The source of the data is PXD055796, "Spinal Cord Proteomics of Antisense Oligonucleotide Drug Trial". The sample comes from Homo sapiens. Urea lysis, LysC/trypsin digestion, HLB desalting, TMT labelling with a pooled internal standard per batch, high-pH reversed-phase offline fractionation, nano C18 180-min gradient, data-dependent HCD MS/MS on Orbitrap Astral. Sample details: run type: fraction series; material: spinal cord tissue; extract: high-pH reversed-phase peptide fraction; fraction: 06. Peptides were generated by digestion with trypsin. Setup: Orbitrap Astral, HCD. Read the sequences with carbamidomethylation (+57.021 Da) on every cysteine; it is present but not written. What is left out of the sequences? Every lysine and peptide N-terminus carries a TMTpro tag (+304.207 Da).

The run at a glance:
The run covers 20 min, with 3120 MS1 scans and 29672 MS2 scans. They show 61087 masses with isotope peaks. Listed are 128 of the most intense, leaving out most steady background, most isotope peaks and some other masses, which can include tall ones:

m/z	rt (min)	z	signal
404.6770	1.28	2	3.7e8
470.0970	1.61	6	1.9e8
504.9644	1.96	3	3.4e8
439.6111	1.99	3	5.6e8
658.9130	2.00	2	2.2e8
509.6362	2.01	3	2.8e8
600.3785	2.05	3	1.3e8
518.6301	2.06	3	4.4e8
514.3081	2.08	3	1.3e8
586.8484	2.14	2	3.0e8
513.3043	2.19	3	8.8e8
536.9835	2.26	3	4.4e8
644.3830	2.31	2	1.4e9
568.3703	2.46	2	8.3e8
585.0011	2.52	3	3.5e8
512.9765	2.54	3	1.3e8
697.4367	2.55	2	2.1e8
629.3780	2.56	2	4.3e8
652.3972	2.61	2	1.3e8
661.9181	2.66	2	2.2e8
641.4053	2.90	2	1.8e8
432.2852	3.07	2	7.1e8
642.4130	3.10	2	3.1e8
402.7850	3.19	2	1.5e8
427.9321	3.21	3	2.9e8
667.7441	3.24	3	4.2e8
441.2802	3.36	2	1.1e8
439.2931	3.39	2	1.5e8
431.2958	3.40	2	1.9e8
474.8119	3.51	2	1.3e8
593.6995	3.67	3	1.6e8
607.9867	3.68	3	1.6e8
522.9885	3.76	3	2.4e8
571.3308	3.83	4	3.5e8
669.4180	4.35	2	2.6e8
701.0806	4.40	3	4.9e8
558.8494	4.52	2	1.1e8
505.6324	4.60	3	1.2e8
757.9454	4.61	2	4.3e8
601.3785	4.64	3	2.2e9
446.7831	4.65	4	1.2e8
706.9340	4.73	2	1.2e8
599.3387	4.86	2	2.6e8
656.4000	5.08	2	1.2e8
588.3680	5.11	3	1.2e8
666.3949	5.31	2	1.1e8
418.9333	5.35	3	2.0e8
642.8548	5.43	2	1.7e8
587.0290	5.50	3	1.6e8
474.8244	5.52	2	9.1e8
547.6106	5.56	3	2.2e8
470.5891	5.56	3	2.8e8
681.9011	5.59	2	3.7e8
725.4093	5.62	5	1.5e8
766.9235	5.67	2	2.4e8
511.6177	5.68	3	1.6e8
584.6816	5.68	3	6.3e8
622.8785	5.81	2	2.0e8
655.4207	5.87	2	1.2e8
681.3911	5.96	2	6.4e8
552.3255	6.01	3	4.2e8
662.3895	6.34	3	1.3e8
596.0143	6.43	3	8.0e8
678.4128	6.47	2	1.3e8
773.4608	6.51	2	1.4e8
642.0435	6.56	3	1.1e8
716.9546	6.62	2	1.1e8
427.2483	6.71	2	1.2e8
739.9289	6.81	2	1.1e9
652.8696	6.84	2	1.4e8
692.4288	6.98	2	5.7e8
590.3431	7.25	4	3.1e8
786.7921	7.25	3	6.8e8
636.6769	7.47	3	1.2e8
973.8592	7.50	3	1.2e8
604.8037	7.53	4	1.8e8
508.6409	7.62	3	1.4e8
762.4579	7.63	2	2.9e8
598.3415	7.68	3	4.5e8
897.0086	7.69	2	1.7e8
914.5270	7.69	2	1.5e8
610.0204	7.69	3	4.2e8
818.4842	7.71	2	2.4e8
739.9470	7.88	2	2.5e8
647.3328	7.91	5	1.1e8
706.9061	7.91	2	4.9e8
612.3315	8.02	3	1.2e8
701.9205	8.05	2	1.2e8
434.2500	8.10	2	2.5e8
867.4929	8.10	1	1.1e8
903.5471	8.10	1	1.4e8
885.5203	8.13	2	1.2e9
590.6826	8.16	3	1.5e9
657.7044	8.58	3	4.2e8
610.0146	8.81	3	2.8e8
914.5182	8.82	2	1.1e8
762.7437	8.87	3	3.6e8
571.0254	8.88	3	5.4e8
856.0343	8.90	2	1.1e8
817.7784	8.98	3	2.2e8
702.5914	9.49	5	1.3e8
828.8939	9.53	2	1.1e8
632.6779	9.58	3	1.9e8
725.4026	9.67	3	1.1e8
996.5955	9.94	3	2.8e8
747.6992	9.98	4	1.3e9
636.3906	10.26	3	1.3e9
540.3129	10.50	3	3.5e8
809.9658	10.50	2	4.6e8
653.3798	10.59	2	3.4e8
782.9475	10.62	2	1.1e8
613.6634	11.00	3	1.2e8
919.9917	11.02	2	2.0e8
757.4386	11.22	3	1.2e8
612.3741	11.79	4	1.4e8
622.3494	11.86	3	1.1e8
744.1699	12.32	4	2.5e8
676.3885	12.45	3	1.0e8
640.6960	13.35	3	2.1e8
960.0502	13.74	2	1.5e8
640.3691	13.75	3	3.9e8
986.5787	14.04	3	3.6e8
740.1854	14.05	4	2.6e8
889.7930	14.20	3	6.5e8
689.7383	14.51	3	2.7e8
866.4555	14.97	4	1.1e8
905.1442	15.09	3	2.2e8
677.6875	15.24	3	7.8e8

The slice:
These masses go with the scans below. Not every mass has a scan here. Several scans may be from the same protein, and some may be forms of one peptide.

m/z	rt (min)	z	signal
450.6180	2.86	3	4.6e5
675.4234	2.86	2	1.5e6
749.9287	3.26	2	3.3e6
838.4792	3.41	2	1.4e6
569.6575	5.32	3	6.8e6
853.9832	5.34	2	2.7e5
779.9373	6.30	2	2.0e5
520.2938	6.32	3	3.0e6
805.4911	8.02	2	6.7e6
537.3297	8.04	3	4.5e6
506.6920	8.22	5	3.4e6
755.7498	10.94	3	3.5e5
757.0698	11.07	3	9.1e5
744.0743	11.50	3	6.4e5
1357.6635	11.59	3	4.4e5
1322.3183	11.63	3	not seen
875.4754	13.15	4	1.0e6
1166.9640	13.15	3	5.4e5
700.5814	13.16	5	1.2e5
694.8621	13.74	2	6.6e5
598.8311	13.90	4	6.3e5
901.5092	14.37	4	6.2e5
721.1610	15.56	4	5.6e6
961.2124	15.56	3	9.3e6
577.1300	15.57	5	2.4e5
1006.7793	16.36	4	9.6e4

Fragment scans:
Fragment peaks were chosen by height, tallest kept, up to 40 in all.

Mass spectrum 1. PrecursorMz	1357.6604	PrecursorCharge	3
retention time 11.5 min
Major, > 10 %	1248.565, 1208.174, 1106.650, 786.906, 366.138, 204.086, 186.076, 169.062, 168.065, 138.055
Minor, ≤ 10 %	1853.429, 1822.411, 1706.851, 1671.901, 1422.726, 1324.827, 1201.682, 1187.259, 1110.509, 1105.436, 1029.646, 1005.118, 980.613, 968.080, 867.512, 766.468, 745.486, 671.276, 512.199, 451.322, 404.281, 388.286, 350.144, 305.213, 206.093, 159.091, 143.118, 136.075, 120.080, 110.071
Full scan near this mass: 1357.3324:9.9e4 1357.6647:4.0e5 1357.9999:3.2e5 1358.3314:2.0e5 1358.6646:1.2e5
Suggested sequence: VDIIVANLTVTDK carrying about 2061 Da of N-glycan of unsettled composition, taking the precursor as the M+1 isotope peak (very likely)
Protein: Cadherin-2 (CDH2, P19022)
Annotated peaks:
138.055 ox HexNAc fragment
168.065 ox HexNAc-2H2O
186.076 ox HexNAc-H2O
204.086 ox HexNAc
305.213 whole tag
366.138 ox HexHexNAc
404.281 b1
451.322 y1
512.199 ox HexHexNAcFuc
745.486 b4
766.468 y4
867.512 y5
980.613 y6
1005.118 Y0^2+
1029.646 b7
1106.650 Y1^2+
1208.174 Y2^2+
1324.827 b10-H2O

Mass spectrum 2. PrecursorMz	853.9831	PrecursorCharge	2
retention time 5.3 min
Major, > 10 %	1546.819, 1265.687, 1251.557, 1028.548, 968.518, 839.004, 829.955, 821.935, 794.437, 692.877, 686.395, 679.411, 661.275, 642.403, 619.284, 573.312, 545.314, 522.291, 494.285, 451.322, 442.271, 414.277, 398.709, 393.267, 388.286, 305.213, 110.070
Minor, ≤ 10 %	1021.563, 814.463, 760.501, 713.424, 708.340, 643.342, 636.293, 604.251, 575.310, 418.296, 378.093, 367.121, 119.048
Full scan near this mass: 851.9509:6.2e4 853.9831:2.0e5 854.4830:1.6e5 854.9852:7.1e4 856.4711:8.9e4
Suggested sequence: HMLQVDPMK (near certain)
Protein: 5'-AMP-activated protein kinase catalytic subunit alpha-1 (PRKAA1, Q13131)
Annotated peaks:
110.070 imm. H
305.213 whole tag
414.277 a1
442.271 b1
451.322 y1
545.314 a2
573.312 b2
679.411 y3
686.395 b3
794.437 y4
1021.563 y6
1028.548 b6
1265.687 y8

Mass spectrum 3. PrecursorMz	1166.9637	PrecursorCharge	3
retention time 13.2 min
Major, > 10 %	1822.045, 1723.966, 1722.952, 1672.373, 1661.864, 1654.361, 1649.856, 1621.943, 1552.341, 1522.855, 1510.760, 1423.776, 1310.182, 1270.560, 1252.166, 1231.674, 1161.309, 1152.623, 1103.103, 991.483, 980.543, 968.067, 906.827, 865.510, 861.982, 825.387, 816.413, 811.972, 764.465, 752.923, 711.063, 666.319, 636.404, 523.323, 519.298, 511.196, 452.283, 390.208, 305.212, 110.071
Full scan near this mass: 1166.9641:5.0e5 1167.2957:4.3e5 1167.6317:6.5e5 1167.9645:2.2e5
Suggested sequence: FAIQTDPNSNDGLVTVVKPIDFETNR (near certain)
Protein: Cadherin-2 (CDH2, P19022)
Annotated peaks:
305.212 whole tag
390.208 y3
452.283 b1
523.323 b2
636.404 b3
666.319 y5
752.923 y10-H2O^2+
764.465 b4
861.982 y12^2+
865.510 b5
968.067 y14^2+
980.543 b6
991.483 y8
1423.776 y9
1522.855 y10
1621.943 y11
1654.361 b25-NH3^2+
1722.952 y12
1723.966 y12 13C
1822.045 y13

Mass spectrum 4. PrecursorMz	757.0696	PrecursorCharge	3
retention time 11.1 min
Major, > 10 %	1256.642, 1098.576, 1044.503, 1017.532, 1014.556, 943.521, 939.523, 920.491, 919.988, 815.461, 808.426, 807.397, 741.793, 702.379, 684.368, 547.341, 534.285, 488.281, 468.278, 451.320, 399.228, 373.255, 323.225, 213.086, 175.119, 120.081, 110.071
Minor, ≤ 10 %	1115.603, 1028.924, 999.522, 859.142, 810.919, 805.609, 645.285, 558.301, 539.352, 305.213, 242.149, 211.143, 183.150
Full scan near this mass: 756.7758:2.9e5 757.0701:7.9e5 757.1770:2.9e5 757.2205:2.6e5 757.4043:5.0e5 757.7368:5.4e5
Suggested sequence: YFSLQATHPLGFDDVVR (near certain)
Protein: A-kinase anchor protein 10, mitochondrial (AKAP10, O43572)
Annotated peaks:
110.071 imm. H
120.081 imm. F
175.119 y1
183.150 int PL-CO
211.143 int PL
242.149 int LQ
305.213 whole tag
373.255 y3
468.278 b1
488.281 y4
645.285 int PLGFDD
684.368 b3-H2O
702.379 b3
807.397 y7
815.461 b4
920.491 y8
943.521 b5
999.522 y9-H2O
1014.556 b6
1017.532 y9
1098.576 b7-NH3
1115.603 b7

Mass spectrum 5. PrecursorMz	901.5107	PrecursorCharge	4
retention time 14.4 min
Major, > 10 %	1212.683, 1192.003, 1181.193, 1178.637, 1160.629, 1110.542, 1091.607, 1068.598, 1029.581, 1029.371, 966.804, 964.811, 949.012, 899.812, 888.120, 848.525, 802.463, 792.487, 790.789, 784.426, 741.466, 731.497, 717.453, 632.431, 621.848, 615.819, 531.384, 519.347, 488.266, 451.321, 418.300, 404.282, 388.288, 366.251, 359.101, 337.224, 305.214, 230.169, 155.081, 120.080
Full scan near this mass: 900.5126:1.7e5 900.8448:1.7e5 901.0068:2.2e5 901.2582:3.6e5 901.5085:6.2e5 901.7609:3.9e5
Suggested sequence: LTLVCESAP[+15.9949]GPITMDLTGDLEALKK via the M+2 peak (toss-up); LTLVCESAPGPITM[+15.9949]DLTGDLEALKK via the M+2 peak (long shot)
The peaks do not settle the modification site.
Protein: Rho GDP-dissociation inhibitor 2 (ARHGDIB, P52566)
Annotated peaks (best match):
305.214 whole tag
418.300 b1
451.321 y1
519.347 b2
632.431 b3
731.497 b4
741.466 y8^2+
848.525 y10^2+
1160.629 b8-H2O
1178.637 b8

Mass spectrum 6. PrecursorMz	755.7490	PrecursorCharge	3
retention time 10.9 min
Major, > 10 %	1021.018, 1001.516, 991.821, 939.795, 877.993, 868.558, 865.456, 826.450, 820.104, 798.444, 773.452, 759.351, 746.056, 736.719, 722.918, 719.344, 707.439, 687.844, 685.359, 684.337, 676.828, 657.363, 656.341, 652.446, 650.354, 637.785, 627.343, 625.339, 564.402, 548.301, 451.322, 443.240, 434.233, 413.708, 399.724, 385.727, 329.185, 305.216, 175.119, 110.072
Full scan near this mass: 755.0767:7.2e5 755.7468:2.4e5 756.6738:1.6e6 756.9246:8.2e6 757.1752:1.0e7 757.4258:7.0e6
Suggested sequence: QDHLSWEWNLSIK via the M+1 peak (near certain)
Protein: Rho GDP-dissociation inhibitor 2 (ARHGDIB, P52566)
Annotated peaks:
110.072 imm. H
305.216 whole tag
399.724 b4^2+
434.233 b5-H2O^2+
443.240 b5^2+
451.322 y1
548.301 b2
564.402 y2
657.363 a3
685.359 b3
798.444 b4

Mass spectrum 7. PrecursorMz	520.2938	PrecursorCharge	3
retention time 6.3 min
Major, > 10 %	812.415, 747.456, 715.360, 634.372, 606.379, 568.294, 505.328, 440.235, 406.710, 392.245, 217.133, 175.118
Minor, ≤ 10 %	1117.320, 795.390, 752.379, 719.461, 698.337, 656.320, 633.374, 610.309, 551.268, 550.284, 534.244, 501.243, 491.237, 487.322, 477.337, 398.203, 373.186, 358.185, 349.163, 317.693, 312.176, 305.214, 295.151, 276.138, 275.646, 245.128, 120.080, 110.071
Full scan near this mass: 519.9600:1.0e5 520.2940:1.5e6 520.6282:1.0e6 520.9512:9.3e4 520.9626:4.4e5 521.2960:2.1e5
Suggested sequence: SLELPFQGAHR (near certain)
Protein: Myelin-associated glycoprotein (MAG, P20916)
Annotated peaks:
110.071 imm. H
120.080 imm. F
175.118 y1
217.133 int PF-CO
245.128 int PF
276.138 y5-NH3^2+
295.151 y2-NH3
305.214 whole tag
312.176 y2
358.185 y6^2+
373.186 int PFQ
392.245 b1
406.710 y7^2+
440.235 y4
477.337 a2
487.322 b2-H2O
501.243 int PFQGA
505.328 b2
551.268 y5-NH3
568.294 y5
606.379 a3
634.372 b3
698.337 y6-NH3
715.360 y6
719.461 a4
747.456 b4
795.390 y7-NH3
812.415 y7

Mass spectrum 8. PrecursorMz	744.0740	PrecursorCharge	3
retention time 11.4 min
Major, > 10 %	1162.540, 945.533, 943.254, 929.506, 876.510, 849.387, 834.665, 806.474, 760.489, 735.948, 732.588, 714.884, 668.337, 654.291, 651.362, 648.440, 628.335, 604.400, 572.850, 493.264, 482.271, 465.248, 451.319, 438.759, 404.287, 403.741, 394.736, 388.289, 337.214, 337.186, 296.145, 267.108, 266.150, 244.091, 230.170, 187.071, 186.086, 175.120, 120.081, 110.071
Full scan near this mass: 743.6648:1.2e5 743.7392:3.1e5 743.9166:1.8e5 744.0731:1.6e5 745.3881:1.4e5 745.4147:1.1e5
Suggested sequence: no confident match

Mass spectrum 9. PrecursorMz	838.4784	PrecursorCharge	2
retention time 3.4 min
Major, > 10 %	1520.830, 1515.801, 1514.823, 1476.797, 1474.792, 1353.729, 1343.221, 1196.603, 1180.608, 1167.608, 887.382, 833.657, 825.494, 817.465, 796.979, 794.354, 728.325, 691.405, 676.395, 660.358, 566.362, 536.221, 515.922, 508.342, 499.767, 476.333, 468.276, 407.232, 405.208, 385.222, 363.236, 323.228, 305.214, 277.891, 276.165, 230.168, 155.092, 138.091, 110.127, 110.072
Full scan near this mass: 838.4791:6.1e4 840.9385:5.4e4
Suggested sequence: none found

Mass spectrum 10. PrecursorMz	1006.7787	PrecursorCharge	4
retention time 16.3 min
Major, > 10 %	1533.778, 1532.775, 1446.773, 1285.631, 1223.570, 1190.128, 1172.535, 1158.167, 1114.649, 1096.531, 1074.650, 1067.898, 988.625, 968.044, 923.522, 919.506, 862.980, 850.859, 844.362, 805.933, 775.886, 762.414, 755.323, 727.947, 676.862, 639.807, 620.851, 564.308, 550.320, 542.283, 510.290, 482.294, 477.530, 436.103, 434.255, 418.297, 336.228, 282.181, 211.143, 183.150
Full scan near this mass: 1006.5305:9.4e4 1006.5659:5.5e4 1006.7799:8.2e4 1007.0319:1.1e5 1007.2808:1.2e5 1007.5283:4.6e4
Suggested sequence: ELAPQFHIPWSIPLEAEDIPIVPTTSGTMMELR via the M+1 peak (toss-up)
Protein: Inositol hexakisphosphate and diphosphoinositol-pentakisphosphate kinase 2 (PPIP5K2, O43314), if the peptide is right
Annotated peaks:
282.181 int LAP
434.255 b1
564.308 b7^2+
620.851 b8^2+
762.414 b10^2+
805.933 b11^2+
1223.570 y11
1532.775 y14
1533.778 y14 13C

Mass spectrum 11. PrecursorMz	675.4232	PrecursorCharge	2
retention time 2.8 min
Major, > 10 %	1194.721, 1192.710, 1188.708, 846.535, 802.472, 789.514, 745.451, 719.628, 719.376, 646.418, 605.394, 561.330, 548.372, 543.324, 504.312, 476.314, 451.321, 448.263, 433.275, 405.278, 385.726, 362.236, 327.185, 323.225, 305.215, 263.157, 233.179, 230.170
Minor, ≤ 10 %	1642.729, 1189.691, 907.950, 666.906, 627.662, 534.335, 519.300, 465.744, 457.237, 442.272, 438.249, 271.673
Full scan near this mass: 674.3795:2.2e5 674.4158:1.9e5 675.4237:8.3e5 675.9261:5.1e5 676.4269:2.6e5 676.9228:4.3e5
Suggested sequence: GAAGIAGPK (near certain)
Protein: Collagen alpha-1(II) chain (COL2A1, P02458)
Annotated peaks:
305.215 whole tag
362.236 b1
405.278 a2
433.275 b2
451.321 y1
476.314 a3
504.312 b3
543.324 b4-H2O
548.372 y2
561.330 b4
605.394 y3
666.906 p-NH3^2+
745.451 b6
789.514 y5
802.472 b7
846.535 y6

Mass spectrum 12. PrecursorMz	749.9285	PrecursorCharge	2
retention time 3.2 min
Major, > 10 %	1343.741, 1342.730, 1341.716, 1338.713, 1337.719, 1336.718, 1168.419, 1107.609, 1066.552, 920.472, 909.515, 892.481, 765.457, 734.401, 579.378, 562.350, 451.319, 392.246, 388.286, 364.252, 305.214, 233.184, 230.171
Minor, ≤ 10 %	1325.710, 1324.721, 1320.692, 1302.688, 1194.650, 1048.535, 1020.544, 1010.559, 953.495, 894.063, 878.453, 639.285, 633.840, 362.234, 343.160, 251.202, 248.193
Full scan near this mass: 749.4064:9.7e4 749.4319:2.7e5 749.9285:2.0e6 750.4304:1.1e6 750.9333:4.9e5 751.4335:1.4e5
Suggested sequence: SPTGSWQK (near certain)
Protein: Prostaglandin F2 receptor negative regulator (PTGFRN, Q9P2B2)
Annotated peaks:
305.214 whole tag
343.160 int PTGS
364.252 a1
392.246 b1
451.319 y1
562.350 a3
579.378 y2
734.401 b5
765.457 y3
892.481 y5-NH3
909.515 y5
920.472 b6
1010.559 y6
1020.544 a7
1048.535 b7
1107.609 y7

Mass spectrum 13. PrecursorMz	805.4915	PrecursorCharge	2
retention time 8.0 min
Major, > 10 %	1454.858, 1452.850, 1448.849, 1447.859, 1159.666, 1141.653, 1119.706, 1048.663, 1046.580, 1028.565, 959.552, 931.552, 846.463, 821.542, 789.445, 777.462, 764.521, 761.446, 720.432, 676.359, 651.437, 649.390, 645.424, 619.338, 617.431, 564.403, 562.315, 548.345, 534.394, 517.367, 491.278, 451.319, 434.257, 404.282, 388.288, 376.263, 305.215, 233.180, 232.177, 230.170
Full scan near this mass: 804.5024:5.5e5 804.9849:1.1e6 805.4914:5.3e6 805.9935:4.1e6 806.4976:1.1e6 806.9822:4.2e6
Suggested sequence: ADAGGLGISIK (near certain)
Protein: Alpha-1-syntrophin (SNTA1, Q13424)
Annotated peaks:
305.215 whole tag
451.319 y1
491.278 b2
562.315 b3
564.403 y2
619.338 b4
651.437 y3
676.359 b5
761.446 a6
764.521 y4
789.445 b6
821.542 y5
846.463 b7
931.552 a8
959.552 b8
1028.565 b9-H2O
1046.580 b9
1048.663 y8
1119.706 y9
1141.653 b10-H2O
1159.666 b10

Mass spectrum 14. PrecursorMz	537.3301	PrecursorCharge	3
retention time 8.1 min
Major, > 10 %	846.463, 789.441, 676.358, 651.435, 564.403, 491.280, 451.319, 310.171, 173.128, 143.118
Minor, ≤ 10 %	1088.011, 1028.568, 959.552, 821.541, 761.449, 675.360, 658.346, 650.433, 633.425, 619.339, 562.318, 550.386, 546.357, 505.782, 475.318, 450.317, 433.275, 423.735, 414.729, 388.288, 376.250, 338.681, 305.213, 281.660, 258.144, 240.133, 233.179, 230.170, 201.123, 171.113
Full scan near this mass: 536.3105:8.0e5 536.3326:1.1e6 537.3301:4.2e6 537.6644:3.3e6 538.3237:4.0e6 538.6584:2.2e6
The same neutral mass as scan 13, in a different charge state and at about the same time. Shared peaks include scan 13's b5, b6, b7, b8, y1, y2, y3 and y5.
Suggested sequence: ADAGGLGISIK (near certain)
Protein: Alpha-1-syntrophin (SNTA1, Q13424)
Annotated peaks:
143.118 int GL-CO
171.113 int GL
173.128 int IS-CO
201.123 int IS
240.133 int GIS-H2O
258.144 int GIS
305.213 whole tag
376.250 b1
451.319 y1
491.280 b2
562.318 b3
564.403 y2
619.339 b4
633.425 y3-H2O
651.435 y3
658.346 b5-H2O
676.358 b5
761.449 a6
789.441 b6
821.541 y5
846.463 b7
959.552 b8
1028.568 b9-H2O

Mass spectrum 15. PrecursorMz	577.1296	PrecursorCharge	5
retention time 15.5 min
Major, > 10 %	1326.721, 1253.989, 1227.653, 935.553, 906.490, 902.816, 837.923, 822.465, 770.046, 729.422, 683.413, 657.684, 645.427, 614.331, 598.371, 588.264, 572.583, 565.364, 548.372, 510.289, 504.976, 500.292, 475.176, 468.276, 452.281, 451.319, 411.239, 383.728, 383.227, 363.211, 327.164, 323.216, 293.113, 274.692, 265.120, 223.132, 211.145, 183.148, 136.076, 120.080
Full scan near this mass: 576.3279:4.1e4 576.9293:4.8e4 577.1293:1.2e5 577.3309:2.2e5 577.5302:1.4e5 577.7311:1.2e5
Suggested sequence: FLEAGIYEVPIIITDSGNPPK (very likely)
Protein: Cadherin-2 (CDH2, P19022)
Annotated peaks:
120.080 imm. F
136.076 imm. Y
183.148 int PI-CO
211.145 int PI
265.120 int YE-CO
274.692 y2^2+
293.113 int YE
323.216 y3^2+
451.319 y1
452.281 b1
548.372 y2
565.364 b2
645.427 y3
822.465 b5
935.553 b6
1227.653 b8
1326.721 b9

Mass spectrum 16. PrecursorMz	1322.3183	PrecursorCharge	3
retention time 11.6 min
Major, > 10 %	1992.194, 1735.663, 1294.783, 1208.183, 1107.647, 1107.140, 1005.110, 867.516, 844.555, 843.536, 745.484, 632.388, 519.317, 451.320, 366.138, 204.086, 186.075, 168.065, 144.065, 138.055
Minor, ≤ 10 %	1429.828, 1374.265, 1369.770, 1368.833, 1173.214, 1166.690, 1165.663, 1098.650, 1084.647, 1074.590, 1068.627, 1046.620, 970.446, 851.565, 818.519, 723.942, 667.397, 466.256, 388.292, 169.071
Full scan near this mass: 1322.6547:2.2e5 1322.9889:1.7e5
Suggested sequence: VDIIVANLTVTDK, glycosylated (about 1956 Da of glycan, composition uncertain) (very likely)
Protein: Cadherin-2 (CDH2, P19022)
Annotated peaks:
138.055 ox HexNAc fragment
144.065 ox HexNAc fragment
168.065 ox HexNAc-2H2O
186.075 ox HexNAc-H2O
204.086 ox HexNAc
366.138 ox HexHexNAc
451.320 y1
519.317 b2
632.388 b3
667.397 y3
745.484 b4
844.555 b5
867.516 y5
1005.110 Y0^2+
1165.663 y8
1208.183 Y2^2+

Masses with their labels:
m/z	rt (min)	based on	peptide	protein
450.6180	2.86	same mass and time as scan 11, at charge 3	GAAGIAGPK	COL2A1
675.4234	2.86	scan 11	GAAGIAGPK	COL2A1
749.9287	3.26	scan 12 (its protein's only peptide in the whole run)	SPTGSWQK	PTGFRN (rests on one peptide)
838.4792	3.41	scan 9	unassigned	-
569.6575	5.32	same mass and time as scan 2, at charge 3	HMLQVDPMK	PRKAA1
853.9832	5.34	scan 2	HMLQVDPMK	PRKAA1
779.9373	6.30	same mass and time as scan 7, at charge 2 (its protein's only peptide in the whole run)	SLELPFQGAHR	MAG (rests on one peptide)
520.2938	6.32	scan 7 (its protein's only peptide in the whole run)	SLELPFQGAHR	MAG (rests on one peptide)
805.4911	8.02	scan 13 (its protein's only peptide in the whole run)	ADAGGLGISIK	SNTA1 (rests on one peptide)
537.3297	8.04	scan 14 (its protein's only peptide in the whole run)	ADAGGLGISIK	SNTA1 (rests on one peptide)
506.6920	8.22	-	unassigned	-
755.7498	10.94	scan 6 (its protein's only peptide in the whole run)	QDHLSWEWNLSIK via the M+1 peak	ARHGDIB (rests on one peptide)
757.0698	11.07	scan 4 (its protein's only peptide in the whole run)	YFSLQATHPLGFDDVVR	AKAP10 (rests on one peptide)
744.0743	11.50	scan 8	unassigned	-
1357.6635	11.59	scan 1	VDIIVANLTVTDK plus an N-glycan near 2061 Da; its composition is open, taking the precursor as the M+1 isotope peak	CDH2
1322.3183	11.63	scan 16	VDIIVANLTVTDK plus an N-glycan near 1956 Da; its composition is open	CDH2
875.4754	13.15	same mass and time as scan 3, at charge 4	FAIQTDPNSNDGLVTVVKPIDFETNR	CDH2
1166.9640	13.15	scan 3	FAIQTDPNSNDGLVTVVKPIDFETNR	CDH2
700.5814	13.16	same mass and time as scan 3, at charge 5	FAIQTDPNSNDGLVTVVKPIDFETNR	CDH2
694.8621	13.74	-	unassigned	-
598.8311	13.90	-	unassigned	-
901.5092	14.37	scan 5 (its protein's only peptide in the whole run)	LTLVCESAP[+15.9949]GPITMDLTGDLEALKK via the M+2 peak (site uncertain)	ARHGDIB (rests on one peptide)
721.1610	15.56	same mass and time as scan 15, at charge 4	FLEAGIYEVPIIITDSGNPPK	CDH2
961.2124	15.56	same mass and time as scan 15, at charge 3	FLEAGIYEVPIIITDSGNPPK	CDH2
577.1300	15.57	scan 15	FLEAGIYEVPIIITDSGNPPK	CDH2
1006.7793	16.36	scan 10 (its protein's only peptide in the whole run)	ELAPQFHIPWSIPLEAEDIPIVPTTSGTMMELR via the M+1 peak (uncertain)	PPIP5K2, if the peptide is right (rests on one peptide)

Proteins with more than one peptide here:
- Scans 1, 3, 15 and 16: 3 peptides of Cadherin-2 (CDH2, P19022). These scans cover residues 396-408, 431-456 and 670-690 of its 906 residues.
- Scans 5 and 6: 2 peptides of Rho GDP-dissociation inhibitor 2 (ARHGDIB, P52566). These scans cover residues 72-96 and 184-196 of its 201 residues.